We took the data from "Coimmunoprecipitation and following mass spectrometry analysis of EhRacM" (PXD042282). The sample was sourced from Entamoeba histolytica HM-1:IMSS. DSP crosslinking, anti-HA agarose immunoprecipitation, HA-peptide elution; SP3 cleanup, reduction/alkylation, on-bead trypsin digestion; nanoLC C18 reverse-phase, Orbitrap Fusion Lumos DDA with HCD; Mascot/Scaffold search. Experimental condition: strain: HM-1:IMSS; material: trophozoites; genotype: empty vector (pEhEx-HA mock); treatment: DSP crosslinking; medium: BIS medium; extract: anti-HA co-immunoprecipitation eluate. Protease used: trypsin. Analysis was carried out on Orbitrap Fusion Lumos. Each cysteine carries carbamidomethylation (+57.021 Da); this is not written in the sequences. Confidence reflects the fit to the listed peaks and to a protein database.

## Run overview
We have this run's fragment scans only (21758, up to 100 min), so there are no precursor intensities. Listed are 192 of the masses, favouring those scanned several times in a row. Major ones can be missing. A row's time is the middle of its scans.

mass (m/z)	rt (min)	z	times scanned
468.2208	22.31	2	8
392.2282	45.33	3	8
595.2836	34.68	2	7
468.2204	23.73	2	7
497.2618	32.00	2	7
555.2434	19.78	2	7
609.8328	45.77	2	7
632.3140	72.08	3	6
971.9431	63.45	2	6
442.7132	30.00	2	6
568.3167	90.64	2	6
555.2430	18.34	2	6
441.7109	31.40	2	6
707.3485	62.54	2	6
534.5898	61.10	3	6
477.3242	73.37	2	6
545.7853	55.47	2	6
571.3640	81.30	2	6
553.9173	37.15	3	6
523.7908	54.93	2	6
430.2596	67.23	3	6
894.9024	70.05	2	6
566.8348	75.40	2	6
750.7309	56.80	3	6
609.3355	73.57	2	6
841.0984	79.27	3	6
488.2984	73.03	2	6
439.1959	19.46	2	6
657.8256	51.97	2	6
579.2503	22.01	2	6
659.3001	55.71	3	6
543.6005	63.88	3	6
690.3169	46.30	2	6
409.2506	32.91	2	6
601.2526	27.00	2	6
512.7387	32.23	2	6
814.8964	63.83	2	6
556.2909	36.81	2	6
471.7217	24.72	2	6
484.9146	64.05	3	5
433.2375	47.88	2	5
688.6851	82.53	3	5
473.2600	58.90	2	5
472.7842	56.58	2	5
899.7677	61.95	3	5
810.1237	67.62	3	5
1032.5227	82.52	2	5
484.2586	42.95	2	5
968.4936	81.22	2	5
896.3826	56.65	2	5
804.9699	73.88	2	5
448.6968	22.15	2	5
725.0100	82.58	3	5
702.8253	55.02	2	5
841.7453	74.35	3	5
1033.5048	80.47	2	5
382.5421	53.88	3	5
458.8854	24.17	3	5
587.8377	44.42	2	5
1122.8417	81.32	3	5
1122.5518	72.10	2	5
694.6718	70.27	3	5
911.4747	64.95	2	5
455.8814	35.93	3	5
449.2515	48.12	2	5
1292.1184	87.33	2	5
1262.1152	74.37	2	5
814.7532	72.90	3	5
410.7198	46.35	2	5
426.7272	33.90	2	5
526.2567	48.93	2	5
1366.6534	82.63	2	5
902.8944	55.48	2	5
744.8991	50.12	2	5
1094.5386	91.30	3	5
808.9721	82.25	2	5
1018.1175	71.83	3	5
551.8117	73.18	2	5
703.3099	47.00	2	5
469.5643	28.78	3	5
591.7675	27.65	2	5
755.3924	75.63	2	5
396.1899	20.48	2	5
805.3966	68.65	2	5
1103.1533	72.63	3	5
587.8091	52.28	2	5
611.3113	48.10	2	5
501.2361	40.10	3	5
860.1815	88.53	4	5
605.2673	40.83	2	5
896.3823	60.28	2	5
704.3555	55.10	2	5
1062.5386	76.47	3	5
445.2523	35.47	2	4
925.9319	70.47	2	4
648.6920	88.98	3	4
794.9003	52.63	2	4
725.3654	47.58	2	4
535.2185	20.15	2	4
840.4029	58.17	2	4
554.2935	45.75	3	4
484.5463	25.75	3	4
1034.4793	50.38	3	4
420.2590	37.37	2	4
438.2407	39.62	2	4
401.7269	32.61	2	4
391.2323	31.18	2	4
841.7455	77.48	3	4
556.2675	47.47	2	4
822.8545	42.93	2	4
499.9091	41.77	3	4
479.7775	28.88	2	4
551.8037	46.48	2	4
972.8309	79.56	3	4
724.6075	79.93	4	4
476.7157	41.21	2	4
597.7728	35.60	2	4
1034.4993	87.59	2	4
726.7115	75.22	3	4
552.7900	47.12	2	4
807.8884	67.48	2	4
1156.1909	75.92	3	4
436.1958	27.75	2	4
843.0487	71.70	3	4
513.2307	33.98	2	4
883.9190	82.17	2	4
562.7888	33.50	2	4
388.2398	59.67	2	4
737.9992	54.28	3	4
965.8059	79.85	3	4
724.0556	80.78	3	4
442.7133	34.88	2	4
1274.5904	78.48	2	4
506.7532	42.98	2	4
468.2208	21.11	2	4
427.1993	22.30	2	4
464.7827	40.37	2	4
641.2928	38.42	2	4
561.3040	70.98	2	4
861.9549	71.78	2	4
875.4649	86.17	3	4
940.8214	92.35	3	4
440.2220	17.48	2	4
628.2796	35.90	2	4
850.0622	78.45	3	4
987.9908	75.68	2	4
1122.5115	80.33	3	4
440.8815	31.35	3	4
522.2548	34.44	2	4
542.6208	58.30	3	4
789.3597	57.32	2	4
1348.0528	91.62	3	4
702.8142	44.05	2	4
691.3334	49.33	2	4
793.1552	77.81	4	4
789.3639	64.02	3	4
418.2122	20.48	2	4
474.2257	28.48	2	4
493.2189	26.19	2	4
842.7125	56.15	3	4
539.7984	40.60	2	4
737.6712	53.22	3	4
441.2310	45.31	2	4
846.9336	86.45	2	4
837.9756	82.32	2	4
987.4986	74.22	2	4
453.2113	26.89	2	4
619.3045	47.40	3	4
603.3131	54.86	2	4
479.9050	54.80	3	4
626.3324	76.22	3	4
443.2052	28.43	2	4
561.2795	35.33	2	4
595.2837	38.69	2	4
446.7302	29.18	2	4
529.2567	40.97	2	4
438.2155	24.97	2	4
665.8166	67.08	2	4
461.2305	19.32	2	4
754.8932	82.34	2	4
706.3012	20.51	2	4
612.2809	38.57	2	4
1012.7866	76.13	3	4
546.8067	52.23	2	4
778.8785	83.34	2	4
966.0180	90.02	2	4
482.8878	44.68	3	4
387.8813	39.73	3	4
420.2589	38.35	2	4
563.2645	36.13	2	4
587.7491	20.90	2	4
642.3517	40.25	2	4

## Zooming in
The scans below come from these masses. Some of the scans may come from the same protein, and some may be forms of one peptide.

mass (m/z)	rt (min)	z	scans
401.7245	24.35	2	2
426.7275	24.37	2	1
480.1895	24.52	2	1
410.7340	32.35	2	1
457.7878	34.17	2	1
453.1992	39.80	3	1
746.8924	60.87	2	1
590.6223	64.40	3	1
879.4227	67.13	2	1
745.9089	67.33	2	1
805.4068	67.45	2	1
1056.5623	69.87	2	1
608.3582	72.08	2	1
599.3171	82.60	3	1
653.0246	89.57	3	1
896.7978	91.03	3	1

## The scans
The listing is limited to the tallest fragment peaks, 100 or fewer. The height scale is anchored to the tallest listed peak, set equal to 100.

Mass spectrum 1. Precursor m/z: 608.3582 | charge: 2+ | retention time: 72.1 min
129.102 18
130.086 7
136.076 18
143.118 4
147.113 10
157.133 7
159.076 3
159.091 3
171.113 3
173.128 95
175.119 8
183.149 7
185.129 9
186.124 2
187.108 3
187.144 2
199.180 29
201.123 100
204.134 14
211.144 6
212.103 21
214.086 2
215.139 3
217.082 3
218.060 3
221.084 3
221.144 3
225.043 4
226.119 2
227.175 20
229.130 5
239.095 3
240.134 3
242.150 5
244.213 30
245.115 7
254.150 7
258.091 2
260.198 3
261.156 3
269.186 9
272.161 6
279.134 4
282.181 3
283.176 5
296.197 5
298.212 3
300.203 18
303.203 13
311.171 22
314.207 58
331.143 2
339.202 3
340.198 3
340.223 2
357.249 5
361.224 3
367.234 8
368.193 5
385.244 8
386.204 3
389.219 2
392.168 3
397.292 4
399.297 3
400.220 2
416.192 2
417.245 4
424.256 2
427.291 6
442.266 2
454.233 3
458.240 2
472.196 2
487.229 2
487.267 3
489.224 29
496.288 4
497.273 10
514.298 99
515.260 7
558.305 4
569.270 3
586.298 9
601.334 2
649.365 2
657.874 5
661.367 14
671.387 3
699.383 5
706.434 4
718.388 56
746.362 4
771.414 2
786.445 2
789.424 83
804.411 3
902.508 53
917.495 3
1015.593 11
Matched peaks:
mz,ion
147.113,y1 +K
204.134,y2 +G
303.203,y3 +V
417.245,y4 +N
514.298,y5 +P
661.367,y6 +F
718.388,y7 +G
789.424,y8 +A
902.508,y9 +L
1015.593,y10 +I
201.123,b2 +SL
314.207,b3 +I
427.291,b4 +L
129.102,y1-H2O
130.086,y1-NH3
186.124,y2-H2O
187.108,y2-NH3
400.220,y4-NH3
497.273,y5-NH3
296.197,b3-H2O
173.128,a2
399.297,a4
157.133,int LA-CO
185.129,int LA
199.180,int LI-CO
212.103,int PN
227.175,int LI
242.150,int LAG
298.212,int ILA
311.171,int PNV
368.193,int PNVG
389.219,int LAGF
416.192,int GFPN
458.240,int FPNV
Possible sequences:
1. SLILAGFPNVGK, 99%

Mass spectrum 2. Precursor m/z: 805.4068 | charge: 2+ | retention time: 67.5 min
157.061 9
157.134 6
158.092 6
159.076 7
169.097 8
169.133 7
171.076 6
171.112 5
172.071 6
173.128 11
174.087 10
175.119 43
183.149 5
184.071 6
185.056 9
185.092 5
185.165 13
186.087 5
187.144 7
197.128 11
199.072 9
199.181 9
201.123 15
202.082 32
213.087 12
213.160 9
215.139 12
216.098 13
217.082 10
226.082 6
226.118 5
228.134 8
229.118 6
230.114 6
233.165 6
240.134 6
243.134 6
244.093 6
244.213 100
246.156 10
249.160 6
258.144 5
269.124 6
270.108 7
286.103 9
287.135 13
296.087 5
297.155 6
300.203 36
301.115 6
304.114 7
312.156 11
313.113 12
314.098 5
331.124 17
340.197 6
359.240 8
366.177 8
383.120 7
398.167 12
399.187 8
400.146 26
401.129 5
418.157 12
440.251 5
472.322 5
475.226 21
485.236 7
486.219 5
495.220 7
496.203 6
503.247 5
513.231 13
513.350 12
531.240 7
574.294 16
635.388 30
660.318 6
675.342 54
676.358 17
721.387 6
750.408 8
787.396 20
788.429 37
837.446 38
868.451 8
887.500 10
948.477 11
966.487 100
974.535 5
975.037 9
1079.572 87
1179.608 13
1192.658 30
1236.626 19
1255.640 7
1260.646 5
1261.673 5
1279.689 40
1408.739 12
Matched peaks:
mz,ion
175.119,y1 +R
246.156,y2 +A
359.240,y3 +I
472.322,y4 +L
635.388,y5 +Y
750.408,y6 +D
837.446,y7 +S
966.487,y8 +E
1079.572,y9 +I
1192.658,y10 +L
1279.689,y11 +S
1408.739,y12 +E
202.082,b2 +NS
331.124,b3 +E
418.157,b4 +S
531.240,b5 +L
158.092,y1-NH3
948.477,y8-H2O
1261.673,y11-H2O
184.071,b2-H2O
185.056,b2-NH3
313.113,b3-H2O
314.098,b3-NH3
400.146,b4-H2O
401.129,b4-NH3
513.231,b5-H2O
174.087,a2
503.247,a5
173.128,int SL-CO
199.072,int SE-H2O
201.123,int SL
215.139,int IE-CO
217.082,int SE
243.134,int IE
286.103,int SES-H2O
304.114,int SES
Possible sequences:
1. NSESLIESDYLIAR, 99%
Probable second peptide in the scan: GTSQGPDVFFQAVEK, 2+, precursor 805.39. Ions: b2 159.076, y6 721.387, y7 868.451, y10 1179.608, y11 1236.626

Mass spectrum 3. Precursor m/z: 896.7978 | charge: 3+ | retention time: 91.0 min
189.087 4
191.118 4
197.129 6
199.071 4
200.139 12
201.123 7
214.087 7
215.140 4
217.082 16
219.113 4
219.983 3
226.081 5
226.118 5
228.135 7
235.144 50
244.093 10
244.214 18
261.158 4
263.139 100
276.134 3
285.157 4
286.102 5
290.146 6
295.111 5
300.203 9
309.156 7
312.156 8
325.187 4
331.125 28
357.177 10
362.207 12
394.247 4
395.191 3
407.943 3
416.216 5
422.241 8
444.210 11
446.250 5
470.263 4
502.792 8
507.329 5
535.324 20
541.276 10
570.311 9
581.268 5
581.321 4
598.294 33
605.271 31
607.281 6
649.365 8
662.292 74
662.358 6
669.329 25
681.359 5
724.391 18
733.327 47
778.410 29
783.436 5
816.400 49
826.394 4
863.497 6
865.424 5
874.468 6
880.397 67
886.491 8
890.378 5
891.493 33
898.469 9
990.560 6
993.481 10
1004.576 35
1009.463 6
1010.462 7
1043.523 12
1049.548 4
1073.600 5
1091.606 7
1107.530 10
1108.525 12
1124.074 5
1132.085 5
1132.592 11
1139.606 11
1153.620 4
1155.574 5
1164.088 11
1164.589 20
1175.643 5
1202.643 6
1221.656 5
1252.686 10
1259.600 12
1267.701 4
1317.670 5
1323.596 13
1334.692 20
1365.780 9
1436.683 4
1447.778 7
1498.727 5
Matched peaks:
mz,ion
290.146,y2 +DR
605.271,y5 +PAM[+15.9949]
662.292,y6 +G
733.327,y7 +A
880.397,y8 +F
993.481,y9 +I
1107.530,y10 +N
1323.596,y12 +SE
1436.683,y13 +I
1164.088,y21++
263.139,b2 +VY
362.207,b3 +V
783.436,b7
1139.606,b10 +INE
1252.686,b11 +L
1365.780,b12 +I
541.276,y5-CH4SO
598.294,y6-CH4SO
669.329,y7-CH4SO
816.400,y8-CH4SO
1043.523,y10-CH4SO
1259.600,y12-CH4SO
1132.085,y21-CH4SO++
1155.574,y21-NH3++
235.144,a2
226.118,int AGP
276.134,int FAG
309.156,int PPN
325.187,int PNL
331.125,int SEN
357.177,int INE
422.241,int PPNL
444.210,int ISEN
470.263,int LINE
535.324,int PPNLI
649.365,int PPNLIN
681.359,int PNLINE
1108.525,y10 isotope
1132.592,y21-CH4SO++ isotope
1164.589,y21++ isotope
Possible sequences:
1. VYVPPNLINELISENIFAGPAM[+15.9949]DR, 99%

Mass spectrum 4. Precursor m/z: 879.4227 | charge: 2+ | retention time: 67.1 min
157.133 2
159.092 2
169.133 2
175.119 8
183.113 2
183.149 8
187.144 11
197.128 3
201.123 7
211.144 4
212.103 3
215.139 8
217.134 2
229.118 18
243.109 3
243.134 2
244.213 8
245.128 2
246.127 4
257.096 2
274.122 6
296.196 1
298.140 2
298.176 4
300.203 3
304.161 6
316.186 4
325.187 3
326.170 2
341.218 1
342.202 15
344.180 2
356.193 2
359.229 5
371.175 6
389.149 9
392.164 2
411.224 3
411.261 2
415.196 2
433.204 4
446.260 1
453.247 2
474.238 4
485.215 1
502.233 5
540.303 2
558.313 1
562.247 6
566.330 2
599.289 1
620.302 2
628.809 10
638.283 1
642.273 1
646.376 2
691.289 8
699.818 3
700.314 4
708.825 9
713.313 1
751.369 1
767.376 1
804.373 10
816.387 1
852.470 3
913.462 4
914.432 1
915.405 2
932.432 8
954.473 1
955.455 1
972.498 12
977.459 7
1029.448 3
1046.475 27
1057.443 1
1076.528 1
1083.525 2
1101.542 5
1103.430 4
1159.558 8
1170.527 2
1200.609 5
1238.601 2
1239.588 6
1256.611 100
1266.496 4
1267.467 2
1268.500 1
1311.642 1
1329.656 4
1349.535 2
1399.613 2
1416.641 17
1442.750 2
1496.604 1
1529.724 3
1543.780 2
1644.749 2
Matched peaks:
mz,ion
175.119,y1 +R
304.161,y2 +E
433.204,y3 +E
562.247,y4 +E
691.289,y5 +E
804.373,y6 +L
932.432,y7 +Q
1046.475,y8 +N
1159.558,y9 +I
1256.611,y10 +P
628.809,y10++
1416.641,y11 +C
708.825,y11++
1529.724,y12 +I
1644.749,y13 +D
229.118,b2 +ID
342.202,b3 +I
502.233,b4 +C
599.289,b5 +P
954.473,b8 +INQ
415.196,y3-H2O
915.405,y7-NH3
1029.448,y8-NH3
1238.601,y10-H2O
1239.588,y10-NH3
620.302,y10-NH3++
1399.613,y11-NH3
699.818,y11-H2O++
700.314,y11-NH3++
201.123,a2
474.238,a4
183.149,int PI-CO
211.144,int PI
243.109,int NQ
243.134,int LE
246.127,int IC-CO
274.122,int IC
325.187,int PIN
356.193,int INQ
371.175,int ICP
389.149,int DIC
453.247,int PINQ
485.215,int CPIN
566.330,int PINQL
Possible sequences:
1. IDICPINQLEEEER, 99%
Probable second peptide in the scan: TITLEVEPNDSIDAIK, 2+, precursor 879.46. Ions: b2 215.139, b3 316.186, y4 446.260, b5 558.313, y6 646.376, y9 972.498, y10 1101.542, y11 1200.609, y12 1329.656, y14 1543.780

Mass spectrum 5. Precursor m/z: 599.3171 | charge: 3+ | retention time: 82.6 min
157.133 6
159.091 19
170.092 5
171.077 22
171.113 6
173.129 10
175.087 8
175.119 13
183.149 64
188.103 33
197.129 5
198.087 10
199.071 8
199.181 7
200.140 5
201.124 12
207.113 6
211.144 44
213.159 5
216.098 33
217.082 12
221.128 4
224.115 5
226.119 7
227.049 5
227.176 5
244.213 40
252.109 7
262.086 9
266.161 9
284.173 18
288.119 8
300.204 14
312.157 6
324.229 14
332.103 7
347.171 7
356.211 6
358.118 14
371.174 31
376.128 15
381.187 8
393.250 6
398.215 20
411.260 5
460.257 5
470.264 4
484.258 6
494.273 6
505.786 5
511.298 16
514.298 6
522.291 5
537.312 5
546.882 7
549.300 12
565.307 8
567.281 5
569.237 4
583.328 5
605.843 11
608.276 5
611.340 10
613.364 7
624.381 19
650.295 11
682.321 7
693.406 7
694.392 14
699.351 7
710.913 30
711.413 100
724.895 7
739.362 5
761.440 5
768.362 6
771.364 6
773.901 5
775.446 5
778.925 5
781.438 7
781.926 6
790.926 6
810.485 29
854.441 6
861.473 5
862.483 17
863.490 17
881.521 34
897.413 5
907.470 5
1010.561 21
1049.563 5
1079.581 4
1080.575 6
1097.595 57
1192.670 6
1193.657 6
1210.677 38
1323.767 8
Matched peaks:
mz,ion
284.173,y2 +HK
398.215,y3 +N
511.298,y4 +L
624.381,y5 +L
711.413,y6 +S
356.211,y6++
810.485,y7 +V
881.521,y8 +A
1010.561,y9 +E
505.786,y9++
1097.595,y10 +S
549.300,y10++
1210.677,y11 +L
605.843,y11++
1323.767,y12 +I
710.913,y13++ +P
790.926,y14++ +C
216.098,b2 +NT
376.128,b3 +C
699.351,b6 +PIL
266.161,y2-H2O
381.187,y3-NH3
494.273,y4-NH3
693.406,y6-H2O
694.392,y6-NH3
1079.581,y10-H2O
1080.575,y10-NH3
1192.670,y11-H2O
1193.657,y11-NH3
781.926,y14-H2O++
198.087,b2-H2O
199.071,b2-NH3
358.118,b3-H2O
569.237,b5-NH3
682.321,b6-NH3
897.413,b8-H2O
188.103,a2
171.113,int AV
173.129,int LS-CO
183.149,int PI-CO
199.181,int IL-CO
201.124,int LS
211.144,int PI
217.082,int SE
224.115,int NH-CO
227.176,int IL
252.109,int NH
262.086,int TC
288.119,int SEA
324.229,int PIL
371.174,int CPI
411.260,int PILS
484.258,int CPIL
611.340,int PILSEA
Possible sequences:
1. NTCPILSEAVSLLNHK, 99%

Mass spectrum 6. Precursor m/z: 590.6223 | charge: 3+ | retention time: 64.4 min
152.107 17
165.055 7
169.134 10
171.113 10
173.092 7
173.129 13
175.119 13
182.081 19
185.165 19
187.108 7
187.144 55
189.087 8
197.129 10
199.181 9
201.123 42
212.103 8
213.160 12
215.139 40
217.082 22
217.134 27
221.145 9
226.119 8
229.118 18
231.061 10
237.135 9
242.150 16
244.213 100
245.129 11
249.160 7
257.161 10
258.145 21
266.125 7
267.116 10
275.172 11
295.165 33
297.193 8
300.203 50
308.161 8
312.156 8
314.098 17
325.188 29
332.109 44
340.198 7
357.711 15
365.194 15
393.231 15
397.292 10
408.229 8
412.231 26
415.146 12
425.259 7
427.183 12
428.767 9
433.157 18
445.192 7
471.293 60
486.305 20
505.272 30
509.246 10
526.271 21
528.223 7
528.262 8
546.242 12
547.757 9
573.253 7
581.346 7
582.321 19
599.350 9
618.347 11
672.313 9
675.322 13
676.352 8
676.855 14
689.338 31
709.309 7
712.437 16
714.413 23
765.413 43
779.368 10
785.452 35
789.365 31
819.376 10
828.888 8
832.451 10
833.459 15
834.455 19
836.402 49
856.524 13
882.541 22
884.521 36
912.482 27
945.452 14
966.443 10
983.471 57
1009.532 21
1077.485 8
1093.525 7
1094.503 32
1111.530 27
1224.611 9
Matched peaks:
mz,ion
275.172,y2 +QK
412.231,y3 +H
526.271,y4 +N
689.338,y5 +Y
836.402,y6 +F
983.471,y7 +F
1111.530,y8 +Q
1224.611,y9 +L
828.888,y13++
215.139,b2 +LT
445.192,b4 +DD
546.242,b5 +T
257.161,y2-H2O
258.145,y2-NH3
509.246,y4-NH3
672.313,y5-NH3
819.376,y6-NH3
966.443,y7-NH3
1094.503,y8-NH3
547.757,y8-NH3++
197.129,b2-H2O
312.156,b3-H2O
427.183,b4-H2O
528.223,b5-H2O
187.144,a2
314.098,int TDD-H2O
332.109,int TDD
433.157,int TDDT
Possible sequences:
1. LTDDTLQFFYNHQK, 99%

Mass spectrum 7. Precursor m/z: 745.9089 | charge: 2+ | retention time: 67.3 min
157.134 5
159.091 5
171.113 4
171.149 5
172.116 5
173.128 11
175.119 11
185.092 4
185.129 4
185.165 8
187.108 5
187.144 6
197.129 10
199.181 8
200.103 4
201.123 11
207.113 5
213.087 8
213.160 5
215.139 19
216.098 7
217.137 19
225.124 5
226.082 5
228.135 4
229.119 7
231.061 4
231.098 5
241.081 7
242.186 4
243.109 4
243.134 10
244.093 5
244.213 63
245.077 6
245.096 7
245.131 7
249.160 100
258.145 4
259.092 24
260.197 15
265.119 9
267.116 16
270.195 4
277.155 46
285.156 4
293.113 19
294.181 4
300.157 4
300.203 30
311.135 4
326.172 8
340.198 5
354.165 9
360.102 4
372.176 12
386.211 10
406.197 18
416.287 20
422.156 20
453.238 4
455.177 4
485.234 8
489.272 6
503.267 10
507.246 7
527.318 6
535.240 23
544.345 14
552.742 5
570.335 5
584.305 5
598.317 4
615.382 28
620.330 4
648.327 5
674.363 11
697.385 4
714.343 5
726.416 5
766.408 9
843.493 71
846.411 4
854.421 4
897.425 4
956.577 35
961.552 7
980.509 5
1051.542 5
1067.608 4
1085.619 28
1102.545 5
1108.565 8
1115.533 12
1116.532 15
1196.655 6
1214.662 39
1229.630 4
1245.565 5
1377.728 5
Matched peaks:
mz,ion
260.197,y2 +LK
416.287,y4 +GV
544.345,y5 +Q
615.382,y6 +A
843.493,y8 +VE
956.577,y9 +I
1085.619,y10 +E
1214.662,y11 +E
1377.728,y12 +Y
277.155,b2 +LY
406.197,b3 +E
535.240,b4 +E
648.327,b5 +I
242.186,y2-H2O
527.318,y5-NH3
726.416,y7-H2O
1067.608,y10-H2O
1196.655,y11-H2O
1115.533,b10-NH3
249.160,a2
507.246,a4
620.330,a5
185.165,int IV-CO
200.103,int AQ
201.123,int VE-CO
213.160,int IV
215.139,int EI-CO
225.124,int EI-H2O
229.119,int VE
231.098,int EE-CO
241.081,int EE-H2O
243.134,int EI
259.092,int EE
265.119,int YE-CO
285.156,int QGV
293.113,int YE
300.157,int VEA
354.165,int EEI-H2O
372.176,int EEI
422.156,int YEE
1116.532,b10-NH3 isotope
Possible sequences:
1. LYEEIVEAQGVLK, 99%

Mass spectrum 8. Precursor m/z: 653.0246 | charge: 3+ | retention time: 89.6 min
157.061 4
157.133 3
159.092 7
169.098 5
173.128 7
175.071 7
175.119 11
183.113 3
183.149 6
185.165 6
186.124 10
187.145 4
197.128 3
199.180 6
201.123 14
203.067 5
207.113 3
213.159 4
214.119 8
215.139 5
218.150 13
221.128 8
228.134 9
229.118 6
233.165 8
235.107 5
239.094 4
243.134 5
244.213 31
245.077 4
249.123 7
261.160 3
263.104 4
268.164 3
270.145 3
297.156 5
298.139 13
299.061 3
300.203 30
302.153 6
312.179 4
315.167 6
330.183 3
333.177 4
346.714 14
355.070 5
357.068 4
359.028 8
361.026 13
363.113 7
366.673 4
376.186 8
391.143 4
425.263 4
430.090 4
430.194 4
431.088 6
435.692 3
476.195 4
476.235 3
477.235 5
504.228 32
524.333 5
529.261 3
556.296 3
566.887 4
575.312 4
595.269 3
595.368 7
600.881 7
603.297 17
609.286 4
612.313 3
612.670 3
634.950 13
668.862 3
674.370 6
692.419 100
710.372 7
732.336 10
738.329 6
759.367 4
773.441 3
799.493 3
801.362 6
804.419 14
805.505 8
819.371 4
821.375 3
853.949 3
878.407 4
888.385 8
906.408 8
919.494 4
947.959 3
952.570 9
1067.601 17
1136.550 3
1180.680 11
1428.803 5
Matched peaks:
mz,ion
175.119,y1 +R
312.179,y2 +H
425.263,y3 +L
524.333,y4 +V
595.368,y5 +A
692.419,y6 +P
346.714,y6++
805.505,y7 +I
952.570,y8 +F
1067.601,y9 +D
1180.680,y10 +I
1428.803,y12 +TF
203.067,b2 +DS
430.194,b4 +IN
529.261,b5 +V
298.139,b3-H2O
759.367,b7-H2O
175.071,a2
268.164,int PAV
297.156,int SIN-H2O
315.167,int SIN
376.186,int FID
477.235,int TFID
Possible sequences:
1. DSINVTFIDFIPAVLHR, 99%

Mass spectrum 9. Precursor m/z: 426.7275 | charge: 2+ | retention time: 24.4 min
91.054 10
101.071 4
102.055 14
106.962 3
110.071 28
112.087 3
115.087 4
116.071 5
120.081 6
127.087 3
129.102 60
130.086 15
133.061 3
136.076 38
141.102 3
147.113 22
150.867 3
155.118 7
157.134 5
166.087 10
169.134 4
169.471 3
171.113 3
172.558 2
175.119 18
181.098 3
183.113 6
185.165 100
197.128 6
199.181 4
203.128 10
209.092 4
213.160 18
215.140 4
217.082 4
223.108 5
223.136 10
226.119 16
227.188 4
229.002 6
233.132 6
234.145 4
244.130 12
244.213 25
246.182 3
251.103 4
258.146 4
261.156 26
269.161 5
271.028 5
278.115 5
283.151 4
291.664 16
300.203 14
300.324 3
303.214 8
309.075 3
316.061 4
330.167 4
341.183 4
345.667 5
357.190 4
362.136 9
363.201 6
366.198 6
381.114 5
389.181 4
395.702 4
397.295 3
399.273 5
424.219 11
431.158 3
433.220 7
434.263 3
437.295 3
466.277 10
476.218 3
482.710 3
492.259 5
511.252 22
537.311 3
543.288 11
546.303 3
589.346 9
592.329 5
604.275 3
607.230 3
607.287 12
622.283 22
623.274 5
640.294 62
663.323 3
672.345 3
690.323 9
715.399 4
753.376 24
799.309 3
Matched peaks:
mz,ion
147.113,y1 +K
261.156,y2 +N
424.219,y3 +Y
511.252,y4 +S
640.294,y5 +E
753.376,y6 +I
213.160,b2 +VI
129.102,y1-H2O
130.086,y1-NH3
244.130,y2-NH3
622.283,y5-H2O
185.165,a2
217.082,int ES
223.108,int SY-CO
251.103,int SY
278.115,int YN
330.167,int IES
102.055,imm(E)
136.076,imm(Y)
Possible sequences:
1. VIESYNK, 99%

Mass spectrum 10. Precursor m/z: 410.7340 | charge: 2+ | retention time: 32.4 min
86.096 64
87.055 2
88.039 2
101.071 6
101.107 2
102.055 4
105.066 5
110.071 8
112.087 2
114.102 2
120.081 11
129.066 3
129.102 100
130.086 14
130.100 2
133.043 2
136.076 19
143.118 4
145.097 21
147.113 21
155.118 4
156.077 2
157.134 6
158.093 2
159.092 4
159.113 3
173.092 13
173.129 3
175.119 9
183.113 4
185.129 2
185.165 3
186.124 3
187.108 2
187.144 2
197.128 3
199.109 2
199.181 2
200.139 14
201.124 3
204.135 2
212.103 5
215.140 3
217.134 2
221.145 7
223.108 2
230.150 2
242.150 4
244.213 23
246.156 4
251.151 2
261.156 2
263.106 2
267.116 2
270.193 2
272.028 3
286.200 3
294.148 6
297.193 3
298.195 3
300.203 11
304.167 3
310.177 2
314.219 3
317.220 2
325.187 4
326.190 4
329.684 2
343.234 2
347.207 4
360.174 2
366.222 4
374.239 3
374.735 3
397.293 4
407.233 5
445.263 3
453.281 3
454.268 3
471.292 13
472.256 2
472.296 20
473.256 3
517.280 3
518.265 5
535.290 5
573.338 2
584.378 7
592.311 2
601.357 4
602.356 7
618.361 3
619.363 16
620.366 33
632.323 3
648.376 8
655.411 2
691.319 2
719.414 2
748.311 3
Matched peaks:
mz,ion
147.113,y1 +K
294.148,y2 +M[+15.9949]
407.233,y3 +I
535.290,y4 +Q
648.376,y5 +I
719.414,y6 +A
173.092,b2 +TA
129.102,y1-H2O
130.086,y1-NH3
230.150,y2-CH4SO
343.234,y3-CH4SO
517.280,y4-H2O
518.265,y4-NH3
584.378,y5-CH4SO
655.411,y6-CH4SO
145.097,a2
86.096,imm(L/I)
101.071,imm(Q)
101.107,imm(K)
Possible sequences:
1. TAIQIM[+15.9949]K, 99%
Probable second peptide in the scan: AKFPGGIK, 2+, precursor 409.25. Ions: b2 200.139, y3 317.220, b3 347.207, y4 374.239, y5 471.292, y6 618.361

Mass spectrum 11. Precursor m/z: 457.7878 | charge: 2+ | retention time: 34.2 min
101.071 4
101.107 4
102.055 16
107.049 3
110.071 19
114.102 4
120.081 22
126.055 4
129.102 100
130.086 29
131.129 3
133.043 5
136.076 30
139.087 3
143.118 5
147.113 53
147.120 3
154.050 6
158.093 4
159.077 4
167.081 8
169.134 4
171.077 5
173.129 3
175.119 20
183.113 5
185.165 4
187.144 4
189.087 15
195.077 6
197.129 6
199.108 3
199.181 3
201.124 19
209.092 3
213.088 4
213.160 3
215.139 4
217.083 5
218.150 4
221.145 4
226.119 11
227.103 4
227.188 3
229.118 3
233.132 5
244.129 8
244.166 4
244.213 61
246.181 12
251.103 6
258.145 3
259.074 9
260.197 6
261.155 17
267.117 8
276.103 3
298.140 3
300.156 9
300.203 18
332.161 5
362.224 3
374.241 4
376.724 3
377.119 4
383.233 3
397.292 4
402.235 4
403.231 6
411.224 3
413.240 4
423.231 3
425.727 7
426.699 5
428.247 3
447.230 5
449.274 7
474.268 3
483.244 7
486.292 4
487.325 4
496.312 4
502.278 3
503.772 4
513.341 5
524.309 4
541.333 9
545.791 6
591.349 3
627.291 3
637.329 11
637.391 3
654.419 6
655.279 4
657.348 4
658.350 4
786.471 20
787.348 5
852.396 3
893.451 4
Matched peaks:
mz,ion
147.113,y1 +K
261.155,y2 +N
374.241,y3 +L
487.325,y4 +L
244.166,y4++
786.471,y7 +GEL
428.247,b4
541.333,b5 +L
654.419,b6 +L
129.102,y1-H2O
130.086,y1-NH3
244.129,y2-NH3
298.140,b3-NH3
411.224,b4-NH3
524.309,b5-NH3
637.391,b6-NH3
101.107,a1
513.341,a5
449.274,precursor-NH3++
300.156,int GEL
413.240,int GELL
102.055,imm(E)
Possible sequences:
1. KGELLLNK, 99%

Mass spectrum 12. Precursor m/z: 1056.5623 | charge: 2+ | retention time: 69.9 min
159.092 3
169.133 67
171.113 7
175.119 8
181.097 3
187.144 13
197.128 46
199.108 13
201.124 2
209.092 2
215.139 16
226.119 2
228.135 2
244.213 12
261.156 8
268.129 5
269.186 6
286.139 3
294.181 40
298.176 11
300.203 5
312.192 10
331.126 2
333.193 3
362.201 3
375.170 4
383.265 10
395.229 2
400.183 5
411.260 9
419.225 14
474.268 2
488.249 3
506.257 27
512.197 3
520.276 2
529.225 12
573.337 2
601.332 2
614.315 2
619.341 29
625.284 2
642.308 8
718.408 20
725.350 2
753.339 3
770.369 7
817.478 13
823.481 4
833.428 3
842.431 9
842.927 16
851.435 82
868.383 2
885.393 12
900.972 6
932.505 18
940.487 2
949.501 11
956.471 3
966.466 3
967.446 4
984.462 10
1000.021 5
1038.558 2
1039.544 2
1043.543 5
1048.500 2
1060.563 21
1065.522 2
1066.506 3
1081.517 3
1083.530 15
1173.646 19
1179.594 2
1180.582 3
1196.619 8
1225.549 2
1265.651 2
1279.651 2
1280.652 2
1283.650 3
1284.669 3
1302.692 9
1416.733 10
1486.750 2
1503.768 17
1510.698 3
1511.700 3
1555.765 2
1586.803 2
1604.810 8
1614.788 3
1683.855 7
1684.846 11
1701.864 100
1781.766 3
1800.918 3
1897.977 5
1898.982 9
Matched peaks:
mz,ion
261.156,y2 +NK
362.201,y3 +T
419.225,y4 +G
506.257,y5 +S
619.341,y6 +L
718.408,y7 +V
817.478,y8 +V
932.505,y9 +D
1060.563,y10 +Q
1173.646,y11 +L
1302.692,y12 +E
1416.733,y13 +N
1503.768,y14 +S
1604.810,y15 +T
1701.864,y16 +P
851.435,y16++
1800.918,y17 +V
900.972,y17++
1897.977,y18 +P
949.501,y18++
1000.021,y19++ +T
215.139,b2 +IT
312.192,b3 +P
411.260,b4 +V
488.249,y5-H2O
601.332,y6-H2O
1043.543,y10-NH3
1284.669,y12-H2O
1486.750,y14-NH3
1586.803,y15-H2O
1683.855,y16-H2O
1684.846,y16-NH3
842.431,y16-H2O++
842.927,y16-NH3++
940.487,y18-H2O++
197.128,b2-H2O
294.181,b3-H2O
187.144,a2
383.265,a4
171.113,int TP-CO
181.097,int TP-H2O
199.108,int TP
201.124,int LS
268.129,int PTS-H2O
286.139,int PTS
298.176,int TPV
331.126,int SNE
395.229,int TPVP
400.183,int PTSN
529.225,int PTSNE
642.308,int PTSNEL
1898.982,y18 isotope
Possible sequences:
1. ITPVPTSNELQDVVLSGTNK, 99%

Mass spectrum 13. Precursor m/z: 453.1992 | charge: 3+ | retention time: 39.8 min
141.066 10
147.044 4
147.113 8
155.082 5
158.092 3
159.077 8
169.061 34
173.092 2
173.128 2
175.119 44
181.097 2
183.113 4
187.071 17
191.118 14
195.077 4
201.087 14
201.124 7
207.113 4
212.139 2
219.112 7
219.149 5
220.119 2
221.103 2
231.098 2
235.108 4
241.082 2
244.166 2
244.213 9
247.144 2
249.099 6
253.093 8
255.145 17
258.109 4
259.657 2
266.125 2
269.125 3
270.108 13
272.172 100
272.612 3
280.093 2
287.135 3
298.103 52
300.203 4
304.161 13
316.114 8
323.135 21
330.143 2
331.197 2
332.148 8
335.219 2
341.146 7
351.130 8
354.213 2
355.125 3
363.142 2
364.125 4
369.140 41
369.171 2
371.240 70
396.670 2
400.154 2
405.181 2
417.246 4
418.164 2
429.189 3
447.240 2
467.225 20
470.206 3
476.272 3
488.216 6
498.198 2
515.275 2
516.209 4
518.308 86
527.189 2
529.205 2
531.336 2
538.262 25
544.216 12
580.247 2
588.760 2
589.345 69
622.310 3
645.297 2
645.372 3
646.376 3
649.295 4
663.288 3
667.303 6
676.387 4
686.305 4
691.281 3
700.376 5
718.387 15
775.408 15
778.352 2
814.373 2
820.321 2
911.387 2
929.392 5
Matched peaks:
mz,ion
175.119,y1 +R
304.161,y2 +E
467.225,y3 +Y
538.262,y4 +A
667.303,y5 +E
814.373,y6 +F
929.392,y7 +D
429.189,b3 +YQH
544.216,b4 +D
272.612,b4++
691.281,b5 +F
820.321,b6 +E
158.092,y1-NH3
287.135,y2-NH3
649.295,y5-H2O
911.387,y7-H2O
588.760,y9-H2O++
527.189,b4-NH3
663.288,a5
Possible sequences:
1. YQHDFEAYER, 99%
Probable second peptide in the scan: EGEAFVPR, 2+, precursor 452.73. Ions: b2 187.071, y2 272.172, b3 316.114, y3 371.240, y4 518.308, y5 589.345, y6 718.387, y7 775.408

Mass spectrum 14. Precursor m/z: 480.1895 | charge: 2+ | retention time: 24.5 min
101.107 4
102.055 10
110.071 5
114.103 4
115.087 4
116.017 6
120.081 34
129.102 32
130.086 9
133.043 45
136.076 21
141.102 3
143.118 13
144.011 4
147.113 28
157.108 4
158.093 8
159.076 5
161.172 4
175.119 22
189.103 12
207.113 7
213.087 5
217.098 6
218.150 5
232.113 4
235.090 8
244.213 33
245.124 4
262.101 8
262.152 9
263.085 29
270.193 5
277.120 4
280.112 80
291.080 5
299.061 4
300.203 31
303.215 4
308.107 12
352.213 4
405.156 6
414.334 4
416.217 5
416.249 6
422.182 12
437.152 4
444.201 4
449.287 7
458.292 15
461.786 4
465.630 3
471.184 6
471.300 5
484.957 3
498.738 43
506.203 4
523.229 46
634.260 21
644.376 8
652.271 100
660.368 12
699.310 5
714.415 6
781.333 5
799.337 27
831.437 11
Matched peaks:
mz,ion
175.119,y1 +R
262.152,y2 +S
422.182,y3 +C
523.229,y4 +T
652.271,y5 +E
799.337,y6 +F
308.107,b2 +CF
437.152,b3 +E
157.108,y1-H2O
158.093,y1-NH3
245.124,y2-NH3
405.156,y3-NH3
506.203,y4-NH3
634.260,y5-H2O
781.333,y6-H2O
133.043,a1
280.112,a2
471.184,precursor-H2O++
277.120,int FE
102.055,imm(E)
120.081,imm(F)
Possible sequences:
1. CFETCSR, 99%

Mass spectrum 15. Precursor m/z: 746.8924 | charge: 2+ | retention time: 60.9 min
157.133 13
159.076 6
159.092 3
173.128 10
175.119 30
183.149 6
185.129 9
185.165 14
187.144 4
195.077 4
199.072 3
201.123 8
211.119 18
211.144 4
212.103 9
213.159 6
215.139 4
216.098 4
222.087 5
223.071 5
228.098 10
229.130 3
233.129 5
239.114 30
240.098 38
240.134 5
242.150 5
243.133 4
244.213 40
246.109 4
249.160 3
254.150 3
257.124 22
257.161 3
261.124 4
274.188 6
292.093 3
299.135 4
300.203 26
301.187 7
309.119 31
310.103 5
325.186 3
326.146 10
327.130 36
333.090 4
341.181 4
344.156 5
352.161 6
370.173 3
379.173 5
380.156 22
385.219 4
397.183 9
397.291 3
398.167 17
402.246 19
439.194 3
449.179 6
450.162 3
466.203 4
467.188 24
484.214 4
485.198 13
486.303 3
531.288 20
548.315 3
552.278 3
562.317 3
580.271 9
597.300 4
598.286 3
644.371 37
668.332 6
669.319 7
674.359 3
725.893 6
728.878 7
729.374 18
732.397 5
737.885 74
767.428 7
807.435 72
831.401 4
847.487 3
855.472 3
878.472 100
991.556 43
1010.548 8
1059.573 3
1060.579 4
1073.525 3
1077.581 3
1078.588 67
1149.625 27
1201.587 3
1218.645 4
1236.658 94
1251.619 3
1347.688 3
Matched peaks:
mz,ion
175.119,y1 +R
274.188,y2 +V
402.246,y3 +Q
531.288,y4 +E
644.371,y5 +L
807.435,y6 +Y
878.472,y7 +A
991.556,y8 +L
1078.588,y9 +S
1149.625,y10 +A
1236.658,y11 +S
257.124,b2 +QQ
344.156,b3 +S
257.161,y2-NH3
385.219,y3-NH3
1060.579,y9-H2O
1218.645,y11-H2O
1347.688,y12-NH3
239.114,b2-H2O
240.098,b2-NH3
326.146,b3-H2O
327.130,b3-NH3
397.183,b4-H2O
398.167,b4-NH3
484.214,b5-H2O
485.198,b5-NH3
597.300,b6-H2O
598.286,b6-NH3
668.332,b7-H2O
669.319,b7-NH3
831.401,b8-H2O
1073.525,b10-H2O
1201.587,b11-H2O
229.130,a2
737.885,precursor-H2O++
157.133,int LA-CO
159.076,int SA
173.128,int SL-CO
185.129,int LA
201.123,int SL
215.139,int LE-CO
216.098,int QS
228.098,int SAS-H2O
243.133,int LE
246.109,int SAS
Possible sequences:
1. QQSASLAYLEQVR, 99%

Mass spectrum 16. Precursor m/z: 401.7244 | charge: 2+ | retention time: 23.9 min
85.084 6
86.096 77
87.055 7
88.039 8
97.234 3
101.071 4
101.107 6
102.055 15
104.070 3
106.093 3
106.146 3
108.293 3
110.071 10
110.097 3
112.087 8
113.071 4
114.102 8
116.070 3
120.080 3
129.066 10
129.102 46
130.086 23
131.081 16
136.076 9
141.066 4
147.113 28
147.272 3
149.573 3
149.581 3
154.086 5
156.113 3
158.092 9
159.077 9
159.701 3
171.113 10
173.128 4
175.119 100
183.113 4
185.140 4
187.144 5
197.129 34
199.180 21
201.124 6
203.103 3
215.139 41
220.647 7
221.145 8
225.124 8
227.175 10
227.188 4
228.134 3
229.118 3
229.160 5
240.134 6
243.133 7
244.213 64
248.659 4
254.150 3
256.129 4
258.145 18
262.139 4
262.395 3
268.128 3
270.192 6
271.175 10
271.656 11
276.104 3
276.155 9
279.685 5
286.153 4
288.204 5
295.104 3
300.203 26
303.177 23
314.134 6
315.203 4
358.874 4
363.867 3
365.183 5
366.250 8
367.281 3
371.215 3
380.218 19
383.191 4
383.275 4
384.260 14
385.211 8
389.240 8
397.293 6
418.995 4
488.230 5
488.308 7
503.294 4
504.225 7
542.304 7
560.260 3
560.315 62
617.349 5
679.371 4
Matched peaks:
mz,ion
175.119,y1 +R
303.177,y2 +Q
503.294,y4 +TV
560.315,y5 +G
243.133,b2 +EI
158.092,y1-NH3
286.153,y2-NH3
542.304,y5-H2O
271.656,y5-H2O++
225.124,b2-H2O
383.191,b4-H2O
102.055,a1
215.139,a2
240.134,int GTV-H2O
258.145,int GTV
86.096,imm(L/I)
101.071,imm(Q)
112.087,imm(R-NH3)
Possible sequences:
1. EIGTVQR, 50%

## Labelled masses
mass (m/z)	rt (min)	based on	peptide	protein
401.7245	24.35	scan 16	EIGTVQR (only a guess)	COMM domain-containing protein (C4M395), if the peptide is right
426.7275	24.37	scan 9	VIESYNK	FPL domain-containing protein (C4LWP9)
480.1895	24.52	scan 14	CFETCSR	FPL domain-containing protein (C4LWP9)
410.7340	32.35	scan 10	TAIQIM[+15.9949]K	COMM domain-containing protein (C4M395)
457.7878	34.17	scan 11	KGELLLNK	Nucleolar GTP-binding protein 1 (C4LZL9)
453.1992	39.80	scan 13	YQHDFEAYER	Nucleolar GTP-binding protein 1 (C4LZL9)
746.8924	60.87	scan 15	QQSASLAYLEQVR	Nucleolar GTP-binding protein 1 (C4LZL9)
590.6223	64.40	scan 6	LTDDTLQFFYNHQK	FPL domain-containing protein (C4LWP9)
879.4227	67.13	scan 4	IDICPINQLEEEER	Nucleolar GTP-binding protein 1 (C4LZL9)
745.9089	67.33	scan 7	LYEEIVEAQGVLK	Nucleolar GTP-binding protein 1 (C4LZL9)
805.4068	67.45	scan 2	NSESLIESDYLIAR	Trs120/TRAPPC9 first Ig-like domain-containing protein (C4LU45)
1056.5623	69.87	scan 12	ITPVPTSNELQDVVLSGTNK	Nucleolar GTP-binding protein 1 (C4LZL9)
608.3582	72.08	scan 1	SLILAGFPNVGK	Nucleolar GTP-binding protein 1 (C4LZL9)
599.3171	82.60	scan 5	NTCPILSEAVSLLNHK	FPL domain-containing protein (C4LWP9)
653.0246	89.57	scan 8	DSINVTFIDFIPAVLHR	Trs120/TRAPPC9 first Ig-like domain-containing protein (C4LU45)
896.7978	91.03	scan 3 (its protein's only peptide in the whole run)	VYVPPNLINELISENIFAGPAM[+15.9949]DR	Metallo-beta-lactamase superfamily protein (C4M148) (rests on one peptide)

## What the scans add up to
- Scans 1, 4, 7, 11, 12, 13 and 15: 7 peptides of Nucleolar GTP-binding protein 1 (EHI_174940, C4LZL9). These scans cover residues 9-28, 143-155, 170-181, 291-304, 352-359, 403-412 and 491-503 of its 656 residues.
- Scans 2 and 8: 2 peptides of Trs120/TRAPPC9 first Ig-like domain-containing protein (EHI_068540, C4LU45). These scans cover residues 311-324 and 794-810 of its 982 residues.
- Scans 5, 6, 9 and 14: 4 peptides of FPL domain-containing protein (EHI_069620, C4LWP9). These scans cover residues 142-171, 412-418 and 497-503 of its 640 residues.